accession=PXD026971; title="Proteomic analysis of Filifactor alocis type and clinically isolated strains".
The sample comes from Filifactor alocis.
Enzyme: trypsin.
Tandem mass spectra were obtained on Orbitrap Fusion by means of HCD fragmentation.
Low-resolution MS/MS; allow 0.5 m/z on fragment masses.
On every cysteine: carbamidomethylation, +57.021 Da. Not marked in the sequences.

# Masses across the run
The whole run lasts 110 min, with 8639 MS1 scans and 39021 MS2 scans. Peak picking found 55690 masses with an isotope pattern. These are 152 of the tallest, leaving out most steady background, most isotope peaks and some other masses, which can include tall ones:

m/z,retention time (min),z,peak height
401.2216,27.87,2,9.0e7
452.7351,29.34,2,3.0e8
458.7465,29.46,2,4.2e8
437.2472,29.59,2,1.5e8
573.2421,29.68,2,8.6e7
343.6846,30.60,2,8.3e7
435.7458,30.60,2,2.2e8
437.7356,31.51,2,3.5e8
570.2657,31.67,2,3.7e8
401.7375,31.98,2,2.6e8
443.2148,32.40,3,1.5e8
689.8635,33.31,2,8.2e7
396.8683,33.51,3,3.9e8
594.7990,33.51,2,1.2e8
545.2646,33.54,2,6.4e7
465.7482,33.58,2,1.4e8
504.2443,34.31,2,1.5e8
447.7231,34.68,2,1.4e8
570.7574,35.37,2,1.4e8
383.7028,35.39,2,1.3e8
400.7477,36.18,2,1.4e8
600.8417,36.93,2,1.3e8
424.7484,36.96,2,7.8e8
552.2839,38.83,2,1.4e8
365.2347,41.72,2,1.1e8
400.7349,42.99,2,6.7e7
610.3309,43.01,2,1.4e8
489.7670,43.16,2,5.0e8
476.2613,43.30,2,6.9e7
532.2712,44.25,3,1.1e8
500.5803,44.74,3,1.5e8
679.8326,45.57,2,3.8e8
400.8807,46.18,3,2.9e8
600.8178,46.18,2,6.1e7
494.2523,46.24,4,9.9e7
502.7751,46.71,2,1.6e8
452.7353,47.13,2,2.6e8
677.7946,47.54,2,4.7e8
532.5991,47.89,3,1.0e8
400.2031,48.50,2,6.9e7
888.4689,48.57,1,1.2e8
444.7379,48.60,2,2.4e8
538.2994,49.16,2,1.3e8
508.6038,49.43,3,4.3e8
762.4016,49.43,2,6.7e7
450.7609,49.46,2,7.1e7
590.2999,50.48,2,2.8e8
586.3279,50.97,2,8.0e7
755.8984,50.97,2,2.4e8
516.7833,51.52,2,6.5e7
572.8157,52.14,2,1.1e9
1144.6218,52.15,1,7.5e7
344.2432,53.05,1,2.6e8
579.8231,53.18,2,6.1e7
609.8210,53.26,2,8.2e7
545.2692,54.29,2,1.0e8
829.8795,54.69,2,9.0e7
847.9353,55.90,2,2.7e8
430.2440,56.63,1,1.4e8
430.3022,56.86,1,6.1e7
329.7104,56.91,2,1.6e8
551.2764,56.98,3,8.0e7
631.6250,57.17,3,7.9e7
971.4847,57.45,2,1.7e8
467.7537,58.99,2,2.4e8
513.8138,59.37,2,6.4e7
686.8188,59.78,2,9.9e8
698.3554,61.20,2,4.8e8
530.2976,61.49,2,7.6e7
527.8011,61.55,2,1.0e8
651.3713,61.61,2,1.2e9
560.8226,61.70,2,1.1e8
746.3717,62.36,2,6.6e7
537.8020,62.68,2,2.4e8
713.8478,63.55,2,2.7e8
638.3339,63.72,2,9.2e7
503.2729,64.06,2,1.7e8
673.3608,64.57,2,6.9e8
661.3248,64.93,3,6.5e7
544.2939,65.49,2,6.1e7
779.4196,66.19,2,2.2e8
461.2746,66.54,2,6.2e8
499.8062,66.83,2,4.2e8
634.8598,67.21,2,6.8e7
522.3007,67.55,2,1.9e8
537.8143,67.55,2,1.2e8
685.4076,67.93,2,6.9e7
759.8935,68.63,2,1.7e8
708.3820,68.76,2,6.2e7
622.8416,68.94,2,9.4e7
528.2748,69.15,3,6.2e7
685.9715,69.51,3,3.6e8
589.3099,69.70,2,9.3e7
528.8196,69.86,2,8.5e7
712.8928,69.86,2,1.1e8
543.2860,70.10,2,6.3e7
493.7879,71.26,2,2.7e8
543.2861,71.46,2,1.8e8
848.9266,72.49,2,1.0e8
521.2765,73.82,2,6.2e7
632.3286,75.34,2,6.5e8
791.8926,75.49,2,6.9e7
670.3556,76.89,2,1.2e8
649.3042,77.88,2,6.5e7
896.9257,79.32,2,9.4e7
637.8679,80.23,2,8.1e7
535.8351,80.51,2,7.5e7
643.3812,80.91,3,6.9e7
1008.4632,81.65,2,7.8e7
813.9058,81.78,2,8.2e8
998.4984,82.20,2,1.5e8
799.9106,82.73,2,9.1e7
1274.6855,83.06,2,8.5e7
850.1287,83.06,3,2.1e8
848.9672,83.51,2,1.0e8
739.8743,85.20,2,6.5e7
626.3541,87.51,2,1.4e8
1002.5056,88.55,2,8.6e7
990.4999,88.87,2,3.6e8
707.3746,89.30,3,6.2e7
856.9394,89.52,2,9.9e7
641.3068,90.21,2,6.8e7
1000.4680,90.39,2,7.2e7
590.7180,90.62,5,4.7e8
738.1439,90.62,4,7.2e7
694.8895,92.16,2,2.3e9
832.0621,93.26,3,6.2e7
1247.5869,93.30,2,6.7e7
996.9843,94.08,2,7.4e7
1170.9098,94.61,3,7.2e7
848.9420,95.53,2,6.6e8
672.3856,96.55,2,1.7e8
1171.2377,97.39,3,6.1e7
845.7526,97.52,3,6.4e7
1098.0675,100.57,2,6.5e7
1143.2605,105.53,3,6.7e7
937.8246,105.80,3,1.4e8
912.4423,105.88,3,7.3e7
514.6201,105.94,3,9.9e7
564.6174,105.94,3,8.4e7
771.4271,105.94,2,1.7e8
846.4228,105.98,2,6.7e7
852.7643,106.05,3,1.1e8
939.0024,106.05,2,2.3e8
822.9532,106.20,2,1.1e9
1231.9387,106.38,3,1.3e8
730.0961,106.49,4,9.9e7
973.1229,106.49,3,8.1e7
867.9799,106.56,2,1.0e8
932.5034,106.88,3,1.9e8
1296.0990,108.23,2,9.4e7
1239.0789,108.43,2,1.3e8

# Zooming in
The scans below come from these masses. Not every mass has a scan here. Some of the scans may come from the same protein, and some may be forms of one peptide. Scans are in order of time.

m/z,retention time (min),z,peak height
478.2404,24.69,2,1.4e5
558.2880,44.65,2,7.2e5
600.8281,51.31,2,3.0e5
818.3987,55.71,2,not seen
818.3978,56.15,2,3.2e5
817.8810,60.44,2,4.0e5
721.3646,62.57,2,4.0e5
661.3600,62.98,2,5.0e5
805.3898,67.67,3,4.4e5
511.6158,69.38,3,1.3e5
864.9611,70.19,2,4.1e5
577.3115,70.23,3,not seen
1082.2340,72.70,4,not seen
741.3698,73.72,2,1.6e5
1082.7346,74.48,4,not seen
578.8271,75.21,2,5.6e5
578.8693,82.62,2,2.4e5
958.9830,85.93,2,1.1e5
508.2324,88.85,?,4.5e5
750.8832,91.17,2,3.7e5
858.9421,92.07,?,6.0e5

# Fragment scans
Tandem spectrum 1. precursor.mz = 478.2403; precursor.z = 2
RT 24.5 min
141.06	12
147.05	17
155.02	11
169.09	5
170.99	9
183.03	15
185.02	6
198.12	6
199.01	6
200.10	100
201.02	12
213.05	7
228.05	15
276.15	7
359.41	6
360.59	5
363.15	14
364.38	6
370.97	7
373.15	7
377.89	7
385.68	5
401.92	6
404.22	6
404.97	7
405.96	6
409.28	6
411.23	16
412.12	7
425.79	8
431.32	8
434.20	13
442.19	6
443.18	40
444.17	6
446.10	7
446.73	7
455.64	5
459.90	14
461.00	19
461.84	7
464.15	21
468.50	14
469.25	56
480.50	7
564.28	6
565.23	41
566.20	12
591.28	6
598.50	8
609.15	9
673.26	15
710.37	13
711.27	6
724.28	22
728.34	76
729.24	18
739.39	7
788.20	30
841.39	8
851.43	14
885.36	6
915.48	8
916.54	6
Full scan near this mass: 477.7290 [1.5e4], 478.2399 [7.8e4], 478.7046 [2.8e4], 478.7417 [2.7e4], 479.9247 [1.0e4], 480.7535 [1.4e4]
Matched peaks: 147.05 is y1+ +K | 276.15 is y2+ +E | 464.15 is y4+ +TS | 565.23 is y5+ +T | 728.34 is y6+ +Y | 841.39 is y7+ +L | 228.05 is b2+ +NL | 446.10 is y4-H2O+ | 710.37 is y6-H2O+ | 373.15 is b3-H2O+ | 200.10 is a2+ | 363.15 is y3+ or a3+ | 469.25 is prec-H2O++ | 566.20 is y5+ isotope | 729.24 is y6+ isotope
Top hit: NLYTTSEK (0.99)

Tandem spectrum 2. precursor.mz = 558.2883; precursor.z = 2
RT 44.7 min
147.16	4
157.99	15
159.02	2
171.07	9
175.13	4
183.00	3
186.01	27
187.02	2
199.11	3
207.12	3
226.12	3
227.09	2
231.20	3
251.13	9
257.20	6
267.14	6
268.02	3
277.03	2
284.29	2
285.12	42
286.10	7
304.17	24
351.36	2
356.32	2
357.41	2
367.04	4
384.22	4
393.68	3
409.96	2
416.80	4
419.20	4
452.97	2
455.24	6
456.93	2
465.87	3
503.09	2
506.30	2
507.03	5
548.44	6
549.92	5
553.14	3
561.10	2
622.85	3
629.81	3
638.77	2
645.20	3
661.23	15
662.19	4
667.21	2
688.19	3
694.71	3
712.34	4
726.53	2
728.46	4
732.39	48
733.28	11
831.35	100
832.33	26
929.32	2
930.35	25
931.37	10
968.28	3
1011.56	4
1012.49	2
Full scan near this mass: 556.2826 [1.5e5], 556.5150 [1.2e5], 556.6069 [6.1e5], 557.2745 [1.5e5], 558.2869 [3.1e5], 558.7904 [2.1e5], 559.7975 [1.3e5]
Matched peaks: 175.13 is y1+ +R | 304.17 is y2+ +E | 419.20 is y3+ +D | 661.23 is y5+ +IE | 732.39 is y6+ +A | 831.35 is y7+ +V | 930.35 is y8+ +V | 186.01 is b2+ +NA | 285.12 is b3+ +V | 384.22 is b4+ +V | 455.24 is b5+ +A | 267.14 is b3-H2O+ | 257.20 is a3+ | 157.99 is a2+ or y1-NH3+ | 662.19 is y5+ isotope | 733.28 is y6+ isotope | 832.33 is y7+ isotope | 931.37 is y8+ isotope
Top hit: NAVVAIEDER (0.99)

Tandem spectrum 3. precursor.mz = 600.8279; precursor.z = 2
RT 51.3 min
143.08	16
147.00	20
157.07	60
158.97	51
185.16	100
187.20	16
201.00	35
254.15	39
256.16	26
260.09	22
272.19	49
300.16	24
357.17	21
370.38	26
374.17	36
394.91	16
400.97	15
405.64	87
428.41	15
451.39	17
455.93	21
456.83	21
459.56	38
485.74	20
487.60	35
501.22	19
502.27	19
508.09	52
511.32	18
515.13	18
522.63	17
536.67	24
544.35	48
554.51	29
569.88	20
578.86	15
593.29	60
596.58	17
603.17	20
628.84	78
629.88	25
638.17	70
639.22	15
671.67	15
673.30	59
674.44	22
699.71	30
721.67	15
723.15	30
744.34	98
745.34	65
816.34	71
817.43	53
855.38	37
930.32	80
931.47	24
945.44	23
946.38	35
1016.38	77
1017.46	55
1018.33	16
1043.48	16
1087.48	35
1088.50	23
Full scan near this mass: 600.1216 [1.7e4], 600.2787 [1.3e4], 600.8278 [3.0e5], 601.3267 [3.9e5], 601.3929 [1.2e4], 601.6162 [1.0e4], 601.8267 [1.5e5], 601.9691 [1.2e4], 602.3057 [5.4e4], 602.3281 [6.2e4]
Matched peaks: 147.00 is y1+ +K | 260.09 is y2+ +I | 501.22 is y4+ +IQ | 745.34 is y6+ +ED | 816.34 is y7+ +A | 945.44 is y8+ +E | 1016.38 is y9+ +A | 1087.48 is y10+ +A | 544.35 is y10++ | 185.16 is b2+ +IA | 256.16 is b3+ +A | 157.07 is a2+ | 357.17 is a4+ | 1017.46 is y9+ isotope | 1088.50 is y10+ isotope
Top hit: IAAEAEDIQIK (0.99)

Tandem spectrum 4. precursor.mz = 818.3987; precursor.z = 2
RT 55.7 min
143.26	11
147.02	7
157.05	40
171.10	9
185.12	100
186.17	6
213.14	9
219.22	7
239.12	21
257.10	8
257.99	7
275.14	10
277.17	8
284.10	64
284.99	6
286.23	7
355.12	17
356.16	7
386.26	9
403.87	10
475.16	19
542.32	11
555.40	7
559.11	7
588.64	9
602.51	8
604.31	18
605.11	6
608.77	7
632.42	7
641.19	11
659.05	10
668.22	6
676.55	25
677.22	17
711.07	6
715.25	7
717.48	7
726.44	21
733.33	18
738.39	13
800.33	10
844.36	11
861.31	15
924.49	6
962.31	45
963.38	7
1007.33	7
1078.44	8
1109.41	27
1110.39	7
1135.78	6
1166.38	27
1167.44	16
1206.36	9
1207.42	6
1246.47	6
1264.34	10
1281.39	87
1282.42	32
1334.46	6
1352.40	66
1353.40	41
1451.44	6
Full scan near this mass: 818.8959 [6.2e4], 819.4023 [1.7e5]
Matched peaks: 147.02 is y1+ +K | 275.14 is y2+ +Q | 403.87 is y3+ +E | 475.16 is y4+ +A | 604.31 is y5+ +E | 733.33 is y6+ +E | 861.31 is y7+ +Q | 962.31 is y8+ +T | 1109.41 is y9+ +F | 555.40 is y9++ | 1166.38 is y10+ +G | 1281.39 is y11+ +D | 641.19 is y11++ | 1352.40 is y12+ +A | 677.22 is y12++ | 1451.44 is y13+ +V | 726.44 is y13++ | 185.12 is b2+ +AL | 284.10 is b3+ +V | 355.12 is b4+ +A | 257.10 is y2-H2O+ | 386.26 is y3-H2O+ | 715.25 is y6-H2O+ | 844.36 is y7-NH3+ | 1264.34 is y11-NH3+ | 632.42 is y11-H2O++ | 1334.46 is y12-H2O+ | 717.48 is y13-H2O++ | 157.05 is a2+ | 963.38 is y8+ isotope | 1110.39 is y9+ isotope | 1167.44 is y10+ isotope | 1282.42 is y11+ isotope | 1353.40 is y12+ isotope
Top hit: ALVADGFTQEEAEQK (0.99)

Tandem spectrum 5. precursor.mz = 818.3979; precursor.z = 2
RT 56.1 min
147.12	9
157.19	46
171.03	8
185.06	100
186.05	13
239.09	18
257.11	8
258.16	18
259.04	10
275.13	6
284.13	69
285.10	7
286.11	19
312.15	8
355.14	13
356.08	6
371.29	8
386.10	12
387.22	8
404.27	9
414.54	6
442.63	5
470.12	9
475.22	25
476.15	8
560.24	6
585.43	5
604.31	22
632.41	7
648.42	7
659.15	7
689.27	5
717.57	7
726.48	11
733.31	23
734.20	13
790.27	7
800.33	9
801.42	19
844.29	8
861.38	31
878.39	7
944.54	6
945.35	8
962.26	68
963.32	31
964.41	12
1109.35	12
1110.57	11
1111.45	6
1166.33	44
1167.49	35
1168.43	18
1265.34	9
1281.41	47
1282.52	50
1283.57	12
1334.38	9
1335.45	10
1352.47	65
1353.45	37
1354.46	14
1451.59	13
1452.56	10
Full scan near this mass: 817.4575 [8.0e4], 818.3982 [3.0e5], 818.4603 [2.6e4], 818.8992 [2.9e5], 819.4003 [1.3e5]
Same precursor as scan 4 and at about the same time. Recurring here: that scan's y7+, y8+, y9+, y10+, y11+, y12+, y13+ and y13++.
Matched peaks: 147.12 is y1+ +K | 275.13 is y2+ +Q | 404.27 is y3+ +E | 475.22 is y4+ +A | 604.31 is y5+ +E | 733.31 is y6+ +E | 861.38 is y7+ +Q | 962.26 is y8+ +T | 1109.35 is y9+ +F | 1166.33 is y10+ +G | 1281.41 is y11+ +D | 1352.47 is y12+ +A | 1451.59 is y13+ +V | 726.48 is y13++ | 185.06 is b2+ +AL | 284.13 is b3+ +V | 355.14 is b4+ +A | 470.12 is b5+ +D | 257.11 is y2-H2O+ | 258.16 is y2-NH3+ | 386.10 is y3-H2O+ | 844.29 is y7-NH3+ | 945.35 is y8-NH3+ | 632.41 is y11-H2O++ | 1335.45 is y12-NH3+ | 157.19 is a2+ | 476.15 is y4+ isotope | 734.20 is y6+ isotope | 963.32 is y8+ isotope | 1167.49 is y10+ isotope | 1353.45 is y12+ isotope | 1452.56 is y13+ isotope
Top hit: ALVADGFTQEEAEQK (0.99)

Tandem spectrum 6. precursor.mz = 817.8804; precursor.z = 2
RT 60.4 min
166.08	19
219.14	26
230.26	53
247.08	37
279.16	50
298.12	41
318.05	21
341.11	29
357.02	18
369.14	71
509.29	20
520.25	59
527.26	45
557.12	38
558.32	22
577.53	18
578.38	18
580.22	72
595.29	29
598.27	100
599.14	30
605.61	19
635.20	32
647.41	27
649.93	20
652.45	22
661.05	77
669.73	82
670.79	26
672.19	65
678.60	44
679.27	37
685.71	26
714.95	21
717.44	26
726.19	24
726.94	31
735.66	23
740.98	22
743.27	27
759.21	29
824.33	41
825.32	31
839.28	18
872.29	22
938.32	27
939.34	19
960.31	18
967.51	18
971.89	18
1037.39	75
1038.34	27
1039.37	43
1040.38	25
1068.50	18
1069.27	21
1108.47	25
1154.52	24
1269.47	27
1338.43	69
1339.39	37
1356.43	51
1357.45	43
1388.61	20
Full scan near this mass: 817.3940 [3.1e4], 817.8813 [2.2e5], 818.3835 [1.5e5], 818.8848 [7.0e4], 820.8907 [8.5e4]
Matched peaks: 166.08 is y1+ +F | 279.16 is y2+ +L | 1037.39 is y9+ | 1108.47 is y10+ +A | 230.26 is b2+ +KT | 527.26 is b5+ +PAE | 598.27 is b6+ +A | 824.33 is b8+ +PE | 938.32 is b9+ +N | 1039.37 is b10+ +T | 520.25 is b10++ | 1154.52 is b11+ +D | 1269.47 is b12+ +D | 635.20 is b12++ | 1356.43 is b13+ +S | 1388.61 is y13-NH3+ | 509.29 is b5-H2O+ | 580.22 is b6-H2O+ | 679.27 is y6-H2O+ or b13++ | 599.14 is b6+ isotope | 939.34 is b9+ isotope | 1038.34 is y9+ isotope | 1040.38 is b10+ isotope | 1357.45 is b13+ isotope
Top hit: KTPAEAPENTDDSLF (0.99)

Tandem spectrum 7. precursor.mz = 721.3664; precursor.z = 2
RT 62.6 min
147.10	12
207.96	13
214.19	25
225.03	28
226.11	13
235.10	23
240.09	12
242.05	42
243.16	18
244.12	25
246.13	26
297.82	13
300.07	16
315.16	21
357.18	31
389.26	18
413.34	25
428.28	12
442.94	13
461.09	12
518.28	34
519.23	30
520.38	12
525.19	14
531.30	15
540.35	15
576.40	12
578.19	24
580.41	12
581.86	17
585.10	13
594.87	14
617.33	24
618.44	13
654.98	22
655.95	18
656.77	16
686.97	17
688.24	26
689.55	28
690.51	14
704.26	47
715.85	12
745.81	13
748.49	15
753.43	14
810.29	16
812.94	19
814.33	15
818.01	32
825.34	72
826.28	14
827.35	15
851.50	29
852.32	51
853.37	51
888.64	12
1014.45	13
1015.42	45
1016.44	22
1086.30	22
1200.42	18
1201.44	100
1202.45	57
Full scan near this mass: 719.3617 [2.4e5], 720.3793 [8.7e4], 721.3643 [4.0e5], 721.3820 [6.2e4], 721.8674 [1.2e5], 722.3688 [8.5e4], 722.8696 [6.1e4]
Matched peaks: 147.10 is y1+ +K | 389.26 is y3+ +IE | 518.28 is y4+ +E | 617.33 is y5+ +V | 688.24 is y6+ +A | 851.50 is y7+ +Y | 1014.45 is y8+ +Y | 1200.42 is y10+ +DA | 242.05 is b2+ +IQ | 357.18 is b3+ +D | 428.28 is b4+ +A | 825.34 is b7+ +YYA | 225.03 is b2-NH3+ | 214.19 is a2+ | 618.44 is y5+ isotope | 826.28 is b7+ isotope
Top hit: IQDAYYAVEIEK (0.99)

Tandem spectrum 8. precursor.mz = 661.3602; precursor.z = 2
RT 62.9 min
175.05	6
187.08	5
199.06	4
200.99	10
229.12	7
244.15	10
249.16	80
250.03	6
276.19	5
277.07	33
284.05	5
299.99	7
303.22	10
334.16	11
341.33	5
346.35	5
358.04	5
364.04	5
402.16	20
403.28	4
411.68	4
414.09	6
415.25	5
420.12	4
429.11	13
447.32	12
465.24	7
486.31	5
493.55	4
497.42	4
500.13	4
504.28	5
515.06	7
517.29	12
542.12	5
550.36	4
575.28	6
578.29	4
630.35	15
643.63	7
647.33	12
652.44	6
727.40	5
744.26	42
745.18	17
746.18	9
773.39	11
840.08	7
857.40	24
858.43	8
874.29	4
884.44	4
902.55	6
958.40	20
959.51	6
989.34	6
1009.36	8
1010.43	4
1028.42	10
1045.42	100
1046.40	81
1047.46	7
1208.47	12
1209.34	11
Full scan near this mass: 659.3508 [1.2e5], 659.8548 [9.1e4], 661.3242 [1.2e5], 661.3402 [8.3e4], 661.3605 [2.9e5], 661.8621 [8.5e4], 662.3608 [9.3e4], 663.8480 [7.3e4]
Matched peaks: 175.05 is y1+ +R | 303.22 is y2+ +Q | 402.16 is y3+ +V | 517.29 is y4+ +D | 630.35 is y5+ +L | 744.26 is y6+ +N | 857.40 is y7+ +L | 429.11 is y7++ | 958.40 is y8+ +T | 1045.42 is y9+ +S | 1208.47 is y10+ +Y | 277.07 is b2+ +IY | 364.04 is b3+ +S | 465.24 is b4+ +T | 578.29 is b5+ +L | 500.13 is y4-NH3+ | 727.40 is y6-NH3+ | 1028.42 is y9-NH3+ | 447.32 is b4-H2O+ | 249.16 is a2+ | 652.44 is prec-H2O++ | 403.28 is y3+ isotope | 745.18 is y6+ isotope | 858.43 is y7+ isotope | 959.51 is y8+ isotope | 1046.40 is y9+ isotope | 1209.34 is y10+ isotope
Top hit: IYSTLNLDVQR (0.99)

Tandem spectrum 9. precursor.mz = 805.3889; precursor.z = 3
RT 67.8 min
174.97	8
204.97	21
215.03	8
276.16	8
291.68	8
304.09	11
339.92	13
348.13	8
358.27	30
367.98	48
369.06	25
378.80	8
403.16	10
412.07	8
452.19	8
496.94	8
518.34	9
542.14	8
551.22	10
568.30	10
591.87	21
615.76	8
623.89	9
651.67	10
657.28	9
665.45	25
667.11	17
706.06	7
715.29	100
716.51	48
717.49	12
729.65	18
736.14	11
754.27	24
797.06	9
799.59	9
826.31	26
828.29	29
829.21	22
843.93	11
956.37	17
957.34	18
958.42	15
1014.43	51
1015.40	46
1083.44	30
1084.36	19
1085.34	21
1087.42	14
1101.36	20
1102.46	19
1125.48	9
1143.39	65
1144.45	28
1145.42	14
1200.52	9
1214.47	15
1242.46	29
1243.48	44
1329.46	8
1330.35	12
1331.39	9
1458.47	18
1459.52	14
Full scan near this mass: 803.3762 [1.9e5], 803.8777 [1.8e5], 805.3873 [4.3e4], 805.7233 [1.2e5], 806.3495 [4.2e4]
Matched peaks: 715.29 is y7+ | 358.27 is y7++ | 956.37 is y9+ +LQ | 1085.34 is y10+ +E | 1214.47 is y11+ +E | 657.28 is y12++ +V | 667.11 is b5+ | 754.27 is b6+ +S | 1014.43 is b8+ +PY | 1101.36 is b9+ +S | 551.22 is b9++ | 1200.52 is b10+ +V | 1329.46 is b11+ +E | 665.45 is b11++ | 1458.47 is b12+ +E | 729.65 is b12++ | 826.31 is y8-NH3+ | 1083.44 is b9-H2O+ | 591.87 is b10-H2O++ | 1125.48 is b20-H2O++ | 799.59 is prec-H2O+++ | 1084.36 is b9-H2O+ isotope | 1459.52 is b12+ isotope
Top hit: RPSYYSPYSVEELQPGDDIAK (0.90)

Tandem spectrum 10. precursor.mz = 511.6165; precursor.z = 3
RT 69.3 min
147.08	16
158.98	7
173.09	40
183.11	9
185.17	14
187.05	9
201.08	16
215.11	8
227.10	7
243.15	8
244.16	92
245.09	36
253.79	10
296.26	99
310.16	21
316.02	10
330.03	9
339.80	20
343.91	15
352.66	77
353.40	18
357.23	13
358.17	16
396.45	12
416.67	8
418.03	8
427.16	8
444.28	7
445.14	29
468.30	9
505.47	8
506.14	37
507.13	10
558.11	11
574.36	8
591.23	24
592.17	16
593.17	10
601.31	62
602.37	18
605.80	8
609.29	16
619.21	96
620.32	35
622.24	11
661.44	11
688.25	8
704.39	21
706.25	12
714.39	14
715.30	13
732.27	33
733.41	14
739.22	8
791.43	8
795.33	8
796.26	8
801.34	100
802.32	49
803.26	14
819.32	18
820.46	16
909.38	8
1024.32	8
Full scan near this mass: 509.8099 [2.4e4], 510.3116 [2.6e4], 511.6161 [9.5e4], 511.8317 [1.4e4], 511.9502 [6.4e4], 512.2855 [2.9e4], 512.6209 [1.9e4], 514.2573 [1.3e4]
Matched peaks: 147.08 is y1+ +K | 244.16 is y2+ +P | 357.23 is y3+ +I | 601.31 is y5+ +DE | 714.39 is y6+ +L | 801.34 is y7+ +S | 506.14 is b4+ | 253.79 is b4++ | 619.21 is b5+ +I | 310.16 is b5++ | 732.27 is b6+ +I | 819.32 is b7+ +S | 227.10 is y2-NH3+ | 591.23 is a5+ | 507.13 is b4+ isotope | 602.37 is y5+ isotope | 620.32 is b5+ isotope | 733.41 is b6+ isotope | 802.32 is y7+ isotope
Top hit: GYREIISLDEIPK (0.99)

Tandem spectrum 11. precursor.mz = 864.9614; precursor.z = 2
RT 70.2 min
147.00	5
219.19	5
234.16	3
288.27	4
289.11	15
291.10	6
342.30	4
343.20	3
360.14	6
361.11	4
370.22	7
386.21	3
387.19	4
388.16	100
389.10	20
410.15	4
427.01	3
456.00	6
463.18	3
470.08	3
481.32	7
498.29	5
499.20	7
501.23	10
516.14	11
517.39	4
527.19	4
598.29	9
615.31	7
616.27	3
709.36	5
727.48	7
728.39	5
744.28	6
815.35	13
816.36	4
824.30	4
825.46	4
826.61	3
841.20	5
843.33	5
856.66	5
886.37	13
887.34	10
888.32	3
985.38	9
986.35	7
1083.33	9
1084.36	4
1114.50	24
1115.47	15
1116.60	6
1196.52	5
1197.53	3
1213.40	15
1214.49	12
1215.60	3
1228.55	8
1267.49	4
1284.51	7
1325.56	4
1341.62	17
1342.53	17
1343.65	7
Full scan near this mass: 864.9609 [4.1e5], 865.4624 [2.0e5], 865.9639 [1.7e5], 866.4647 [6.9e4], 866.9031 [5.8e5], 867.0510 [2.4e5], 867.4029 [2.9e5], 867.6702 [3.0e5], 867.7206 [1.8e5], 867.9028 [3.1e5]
Matched peaks: 234.16 is y2+ +SK | 291.10 is y3+ +G | 388.16 is y4+ +P | 501.23 is y5+ +I | 728.39 is y7+ +NI | 815.35 is y8+ +S | 886.37 is y9+ +A | 985.38 is y10+ +V | 1114.50 is y11+ +E | 1213.40 is y12+ +V | 289.11 is b3+ +SSN | 516.14 is b6+ +VGA | 615.31 is b7+ +V | 744.28 is b8+ +E | 843.33 is b9+ +V | 1115.47 is b12+ +ASN | 1228.55 is b13+ +I | 1196.52 is y12-NH3+ | 427.01 is b5-H2O+ | 498.29 is b6-H2O+ | 499.20 is b6-NH3+ | 825.46 is b9-H2O+ | 360.14 is a4+ | 598.29 is b7-NH3+ or y12-H2O++ | 1341.62 is y14+ or b14+ | 389.10 is y4+ isotope | 616.27 is b7+ isotope | 816.36 is y8+ isotope | 1116.60 is b12+ isotope | 1197.53 is y12-NH3+ isotope | 1214.49 is y12+ isotope
Top hit: SSNVGAVEVASNIIPGSK (0.99)

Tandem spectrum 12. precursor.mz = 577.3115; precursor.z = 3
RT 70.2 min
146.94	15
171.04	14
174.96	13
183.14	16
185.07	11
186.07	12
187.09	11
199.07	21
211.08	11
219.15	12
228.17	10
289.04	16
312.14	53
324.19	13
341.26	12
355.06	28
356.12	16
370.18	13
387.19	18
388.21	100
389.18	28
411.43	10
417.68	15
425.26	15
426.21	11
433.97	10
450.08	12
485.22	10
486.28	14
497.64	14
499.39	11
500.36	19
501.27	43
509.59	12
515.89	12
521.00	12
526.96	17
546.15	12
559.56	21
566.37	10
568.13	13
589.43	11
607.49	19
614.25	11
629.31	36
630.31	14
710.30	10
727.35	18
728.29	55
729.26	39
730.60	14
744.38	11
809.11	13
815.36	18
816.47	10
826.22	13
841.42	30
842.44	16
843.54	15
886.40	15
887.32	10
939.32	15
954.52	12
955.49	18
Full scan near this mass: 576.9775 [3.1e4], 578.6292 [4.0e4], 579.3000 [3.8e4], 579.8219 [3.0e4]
Matched peaks: 146.94 is y1+ +K | 501.27 is y5+ | 614.25 is y6+ +I | 728.29 is y7+ +N | 815.36 is y8+ +S | 886.40 is y9+ +A | 607.49 is y12++ +VEV | 174.96 is b2+ +SS | 289.04 is b3+ +N | 744.38 is b8+ | 710.30 is y7-H2O+ | 370.18 is y4-H2O+ or b4-H2O+ | 388.21 is y4+ or b4+ | 816.47 is y8+ isotope | 887.32 is y9+ isotope
Top hit: SSNVGAVEVASNIIPGSK at M+1 (0.99)

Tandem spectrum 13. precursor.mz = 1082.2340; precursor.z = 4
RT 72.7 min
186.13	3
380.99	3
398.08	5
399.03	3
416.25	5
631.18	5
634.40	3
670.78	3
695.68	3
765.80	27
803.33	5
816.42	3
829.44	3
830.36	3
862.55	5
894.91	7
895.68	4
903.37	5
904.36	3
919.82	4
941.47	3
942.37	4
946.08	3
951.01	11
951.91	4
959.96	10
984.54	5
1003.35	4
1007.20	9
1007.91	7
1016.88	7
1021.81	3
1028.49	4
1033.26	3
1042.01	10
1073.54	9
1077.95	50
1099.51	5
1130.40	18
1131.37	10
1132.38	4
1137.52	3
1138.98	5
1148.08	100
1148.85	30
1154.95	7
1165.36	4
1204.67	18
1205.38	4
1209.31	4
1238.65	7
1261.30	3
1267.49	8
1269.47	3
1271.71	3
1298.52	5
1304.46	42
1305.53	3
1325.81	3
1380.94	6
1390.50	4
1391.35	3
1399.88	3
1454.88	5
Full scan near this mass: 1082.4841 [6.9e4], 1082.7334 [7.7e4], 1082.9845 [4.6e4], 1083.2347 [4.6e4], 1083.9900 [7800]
Matched peaks: 1130.40 is y11+ | 1267.49 is y12+ +H | 634.40 is y12++ | 919.82 is y17++ | 984.54 is y18++ +E | 1042.01 is y19++ +D | 1099.51 is y20++ +D | 1148.08 is y21++ +P | 765.80 is y21+++ | 1204.67 is y22++ +L | 1261.30 is y23++ +L | 1325.81 is y24++ +E | 1304.46 is y35+++ | 186.13 is b2+ +QG | 416.25 is b4+ +TE | 903.37 is b16++ | 959.96 is b17++ +L | 398.08 is b4-H2O+ | 951.01 is b17-H2O++ or b9+ | 1077.95 is prec-H2O++++ | 1131.37 is y11+ isotope
Top hit: QGTEPTSYSSDHQEEELLPDDEDLTELHPEETSGQGGIR (0.99)

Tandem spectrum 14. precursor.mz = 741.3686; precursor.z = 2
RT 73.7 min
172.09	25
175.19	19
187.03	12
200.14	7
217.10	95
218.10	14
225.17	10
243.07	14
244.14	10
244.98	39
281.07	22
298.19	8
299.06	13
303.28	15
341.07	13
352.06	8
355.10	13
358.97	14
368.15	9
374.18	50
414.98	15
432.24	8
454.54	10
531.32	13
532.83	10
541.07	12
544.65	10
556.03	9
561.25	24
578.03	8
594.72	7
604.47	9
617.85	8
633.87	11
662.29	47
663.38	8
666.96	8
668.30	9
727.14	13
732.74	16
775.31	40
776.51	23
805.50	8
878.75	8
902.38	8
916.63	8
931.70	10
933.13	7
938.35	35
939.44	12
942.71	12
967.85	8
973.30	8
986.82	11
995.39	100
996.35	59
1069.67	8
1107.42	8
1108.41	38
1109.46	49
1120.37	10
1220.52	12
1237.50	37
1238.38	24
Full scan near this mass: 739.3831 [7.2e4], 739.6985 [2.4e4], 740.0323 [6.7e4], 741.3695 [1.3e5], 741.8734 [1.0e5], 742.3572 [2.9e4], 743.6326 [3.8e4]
Matched peaks: 175.19 is y1+ +R | 303.28 is y2+ +Q | 432.24 is y3+ +E | 561.25 is y4+ +E | 662.29 is y5+ +T | 775.31 is y6+ +I | 938.35 is y7+ +Y | 995.39 is y8+ +G | 1108.41 is y9+ +L | 1237.50 is y10+ +E | 244.98 is b2+ +ML | 374.18 is b3+ +E | 1220.52 is y10-NH3+ | 217.10 is a2+ | 663.38 is y5+ isotope | 776.51 is y6+ isotope | 939.44 is y7+ isotope | 996.35 is y8+ isotope | 1238.38 is y10+ isotope
Top hit: MLELGYITEEQR (0.99)

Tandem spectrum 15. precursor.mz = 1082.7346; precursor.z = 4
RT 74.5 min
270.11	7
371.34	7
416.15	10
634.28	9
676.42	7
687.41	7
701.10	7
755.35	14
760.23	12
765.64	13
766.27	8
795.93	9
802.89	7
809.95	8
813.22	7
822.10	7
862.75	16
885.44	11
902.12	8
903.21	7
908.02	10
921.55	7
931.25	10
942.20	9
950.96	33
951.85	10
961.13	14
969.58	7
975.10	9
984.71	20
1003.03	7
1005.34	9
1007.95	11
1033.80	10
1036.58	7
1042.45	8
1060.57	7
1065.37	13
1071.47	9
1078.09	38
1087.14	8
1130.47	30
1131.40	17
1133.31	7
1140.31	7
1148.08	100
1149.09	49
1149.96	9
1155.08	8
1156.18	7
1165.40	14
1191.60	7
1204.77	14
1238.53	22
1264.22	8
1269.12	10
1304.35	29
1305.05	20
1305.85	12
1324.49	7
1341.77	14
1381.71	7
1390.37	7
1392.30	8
Matched peaks: 1130.47 is y11+ | 634.28 is y12++ +H | 755.35 is y14++ +EL | 984.71 is y18++ | 1148.08 is y21++ +PDD | 1204.77 is y22++ +L | 1390.37 is y25++ +EEL | 1155.08 is y31+++ | 1238.53 is y33+++ +SY | 1304.35 is y35+++ +PT | 416.15 is b4+ | 1065.37 is b19++ | 950.96 is b17-H2O++ or b9+ | 1078.09 is prec-H2O++++ | 1131.40 is y11+ isotope
Top hit: QGTEPTSYSSDHQEEELLPDDEDLTELHPEETSGQGGIR at M+2 (0.90)

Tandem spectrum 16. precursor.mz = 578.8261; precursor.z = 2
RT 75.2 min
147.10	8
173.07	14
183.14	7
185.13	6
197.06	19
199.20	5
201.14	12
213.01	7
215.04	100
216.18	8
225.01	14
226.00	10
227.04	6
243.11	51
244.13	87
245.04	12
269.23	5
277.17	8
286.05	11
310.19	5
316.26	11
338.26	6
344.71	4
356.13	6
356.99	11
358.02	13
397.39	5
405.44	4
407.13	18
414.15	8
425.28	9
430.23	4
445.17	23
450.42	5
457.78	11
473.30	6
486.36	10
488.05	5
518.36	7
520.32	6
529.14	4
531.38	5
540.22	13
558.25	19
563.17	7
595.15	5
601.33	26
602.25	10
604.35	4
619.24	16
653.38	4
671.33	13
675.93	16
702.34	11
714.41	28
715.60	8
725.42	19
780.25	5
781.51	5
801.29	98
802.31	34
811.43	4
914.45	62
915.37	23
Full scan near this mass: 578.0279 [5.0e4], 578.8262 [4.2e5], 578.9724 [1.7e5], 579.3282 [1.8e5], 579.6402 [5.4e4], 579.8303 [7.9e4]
Relative to scan 10, the neutral mass is about 376.19 Da lighter. The peaks in common include that scan's y1+, y2+, y5+, y6+ and y7+. Moved by the same mass: scan 10's b5+ to 243.11 (b2+ here), b6+ to 356.13 (b3+ here).
Matched peaks: 147.10 is y1+ +K | 244.13 is y2+ +P | 486.36 is y4+ +EI | 601.33 is y5+ +D | 714.41 is y6+ +L | 801.29 is y7+ +S | 914.45 is y8+ +I | 457.78 is y8++ | 243.11 is b2+ +EI | 356.13 is b3+ +I | 671.33 is b6+ +SLD | 225.01 is b2-H2O+ | 338.26 is b3-H2O+ | 425.28 is b4-H2O+ | 653.38 is b6-H2O+ | 215.04 is a2+ | 602.25 is y5+ isotope | 715.60 is y6+ isotope | 802.31 is y7+ isotope | 915.37 is y8+ isotope
Top hit: EIISLDEIPK (0.99)

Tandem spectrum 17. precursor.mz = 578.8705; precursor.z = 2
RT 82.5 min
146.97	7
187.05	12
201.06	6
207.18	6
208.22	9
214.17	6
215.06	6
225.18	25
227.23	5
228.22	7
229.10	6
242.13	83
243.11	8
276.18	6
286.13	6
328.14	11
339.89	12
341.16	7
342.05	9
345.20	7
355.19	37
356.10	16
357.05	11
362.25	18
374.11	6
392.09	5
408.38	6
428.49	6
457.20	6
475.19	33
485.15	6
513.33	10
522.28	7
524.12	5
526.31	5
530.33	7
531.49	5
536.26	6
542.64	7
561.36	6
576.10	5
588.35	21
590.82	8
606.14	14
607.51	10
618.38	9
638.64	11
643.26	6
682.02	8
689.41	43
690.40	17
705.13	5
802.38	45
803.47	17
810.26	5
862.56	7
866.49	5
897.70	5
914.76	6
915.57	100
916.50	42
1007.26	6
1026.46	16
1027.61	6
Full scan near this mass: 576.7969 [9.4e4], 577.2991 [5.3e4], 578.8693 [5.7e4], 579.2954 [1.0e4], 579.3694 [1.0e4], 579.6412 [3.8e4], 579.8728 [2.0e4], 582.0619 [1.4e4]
Matched peaks: 146.97 is y1+ +K | 362.25 is y3+ +NT | 475.19 is y4+ +L | 588.35 is y5+ +I | 689.41 is y6+ +T | 802.38 is y7+ +L | 915.57 is y8+ +L | 522.28 is y9++ +Q | 242.13 is b2+ +LQ | 355.19 is b3+ +L | 457.20 is y4-H2O+ | 513.33 is y9-H2O++ | 225.18 is b2-NH3+ | 214.17 is a2+ | 690.40 is y6+ isotope | 803.47 is y7+ isotope | 916.50 is y8+ isotope
Top hit: LQLLTILNTK (0.99)

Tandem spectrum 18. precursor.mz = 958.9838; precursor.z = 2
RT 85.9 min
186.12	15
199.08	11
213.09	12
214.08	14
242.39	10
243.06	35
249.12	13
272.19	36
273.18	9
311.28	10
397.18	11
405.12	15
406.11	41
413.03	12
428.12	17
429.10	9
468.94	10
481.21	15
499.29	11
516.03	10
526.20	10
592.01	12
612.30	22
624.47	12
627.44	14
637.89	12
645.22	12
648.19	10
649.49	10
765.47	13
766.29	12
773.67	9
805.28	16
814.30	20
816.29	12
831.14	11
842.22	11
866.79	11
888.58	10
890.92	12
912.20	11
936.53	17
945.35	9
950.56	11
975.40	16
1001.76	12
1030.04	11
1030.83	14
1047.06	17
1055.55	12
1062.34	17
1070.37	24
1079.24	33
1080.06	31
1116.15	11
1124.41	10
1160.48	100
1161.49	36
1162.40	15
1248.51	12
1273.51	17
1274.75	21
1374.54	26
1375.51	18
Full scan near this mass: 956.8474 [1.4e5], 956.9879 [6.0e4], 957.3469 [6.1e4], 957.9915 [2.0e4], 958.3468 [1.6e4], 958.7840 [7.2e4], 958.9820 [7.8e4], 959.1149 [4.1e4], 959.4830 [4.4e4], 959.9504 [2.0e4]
Matched peaks: 272.19 is y2+ +PR | 428.12 is y4+ +GV | 499.29 is y5+ +A | 612.30 is y6+ +L | 1160.48 is y11+ | 1273.51 is y12+ +L | 1374.54 is y13+ +T | 214.08 is b2+ +NV | 481.21 is y5-H2O+ | 413.03 is b4-NH3+ | 526.20 is b5-NH3+ | 814.30 is y8+ or b8+ | 1161.49 is y11+ isotope | 1375.51 is y13+ isotope
Top hit: NVSELTLGECAMLAGVPR (0.99)

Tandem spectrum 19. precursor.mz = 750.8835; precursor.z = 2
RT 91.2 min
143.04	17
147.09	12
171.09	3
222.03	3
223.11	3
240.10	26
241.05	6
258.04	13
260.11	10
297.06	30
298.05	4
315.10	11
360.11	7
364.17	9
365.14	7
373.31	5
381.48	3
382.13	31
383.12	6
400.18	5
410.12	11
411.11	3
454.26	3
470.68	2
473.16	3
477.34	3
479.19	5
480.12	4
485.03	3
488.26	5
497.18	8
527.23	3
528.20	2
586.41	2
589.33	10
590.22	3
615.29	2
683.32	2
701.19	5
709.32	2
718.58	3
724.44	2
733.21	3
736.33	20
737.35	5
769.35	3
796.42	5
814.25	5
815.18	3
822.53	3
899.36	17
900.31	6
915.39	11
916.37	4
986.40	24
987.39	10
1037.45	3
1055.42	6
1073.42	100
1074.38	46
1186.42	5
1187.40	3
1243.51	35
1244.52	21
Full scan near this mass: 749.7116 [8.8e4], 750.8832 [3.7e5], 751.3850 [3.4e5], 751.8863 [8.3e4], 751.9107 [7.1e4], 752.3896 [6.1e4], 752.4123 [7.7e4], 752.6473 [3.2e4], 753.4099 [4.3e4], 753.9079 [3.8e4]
Matched peaks: 147.09 is y1+ +K | 260.11 is y2+ +L | 373.31 is y3+ +I | 488.26 is y4+ +D | 589.33 is y5+ +T | 736.33 is y6+ +F | 899.36 is y7+ +Y | 986.40 is y8+ +S | 1073.42 is y9+ +S | 1243.51 is y11+ +GI | 258.04 is b2+ +EQ | 315.10 is b3+ +G | 1055.42 is y9-H2O+ | 240.10 is b2-H2O+ | 297.06 is b3-H2O+ | 410.12 is b4-H2O+ | 497.18 is b5-H2O+ | 400.18 is a4+ | 590.22 is y5+ isotope | 900.31 is y7+ isotope | 987.39 is y8+ isotope | 1074.38 is y9+ isotope | 1244.52 is y11+ isotope
Top hit: EQGISSYFTDILK (0.99)

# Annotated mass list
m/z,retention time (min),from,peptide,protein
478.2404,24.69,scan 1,NLYTTSEK,Penicillin-binding protein 1A (D6GTS5)
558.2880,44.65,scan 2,NAVVAIEDER,Penicillin-binding protein 1A (D6GTS5)
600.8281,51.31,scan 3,IAAEAEDIQIK,Penicillin-binding protein 1A (D6GTS5)
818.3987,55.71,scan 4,ALVADGFTQEEAEQK,Penicillin-binding protein 1A (D6GTS5)
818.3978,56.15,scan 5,ALVADGFTQEEAEQK,Penicillin-binding protein 1A (D6GTS5)
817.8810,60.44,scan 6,KTPAEAPENTDDSLF,Penicillin-binding protein 1A (D6GTS5)
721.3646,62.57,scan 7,IQDAYYAVEIEK,Penicillin-binding protein 1A (D6GTS5)
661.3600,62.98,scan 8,IYSTLNLDVQR,Penicillin-binding protein 1A (D6GTS5)
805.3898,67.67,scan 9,RPSYYSPYSVEELQPGDDIAK,Penicillin-binding protein 1A (D6GTS5)
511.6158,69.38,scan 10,GYREIISLDEIPK,Penicillin-binding protein 1A (D6GTS5)
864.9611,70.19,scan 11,SSNVGAVEVASNIIPGSK,Penicillin-binding protein 1A (D6GTS5)
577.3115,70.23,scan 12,SSNVGAVEVASNIIPGSK at M+1,Penicillin-binding protein 1A (D6GTS5)
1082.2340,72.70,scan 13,QGTEPTSYSSDHQEEELLPDDEDLTELHPEETSGQGGIR,Penicillin-binding protein 1A (D6GTS5)
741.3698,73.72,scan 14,MLELGYITEEQR,Penicillin-binding protein 1A (D6GTS5)
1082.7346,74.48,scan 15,QGTEPTSYSSDHQEEELLPDDEDLTELHPEETSGQGGIR at M+2,Penicillin-binding protein 1A (D6GTS5)
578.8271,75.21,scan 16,EIISLDEIPK,Penicillin-binding protein 1A (D6GTS5)
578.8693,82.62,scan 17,LQLLTILNTK,Penicillin-binding protein 1A (D6GTS5)
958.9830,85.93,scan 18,NVSELTLGECAMLAGVPR,Penicillin-binding protein 1A (D6GTS5)
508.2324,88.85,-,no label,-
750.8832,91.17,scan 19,EQGISSYFTDILK,Penicillin-binding protein 1A (D6GTS5)
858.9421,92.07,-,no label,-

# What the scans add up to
- Scans 1, 2, 3, 4, 5, 6, 7, 8, 9, 10, 11, 12, 13, 14, 15, 16, 17, 18 and 19: 16 peptides of Penicillin-binding protein 1A (HMPREF0389_01514, D6GTS5). These scans cover residues 56-68, 72-81, 120-127, 133-144, 179-227, 284-306, 312-324, 330-344, 352-362, 483-500 and 717-770 of its 770 residues.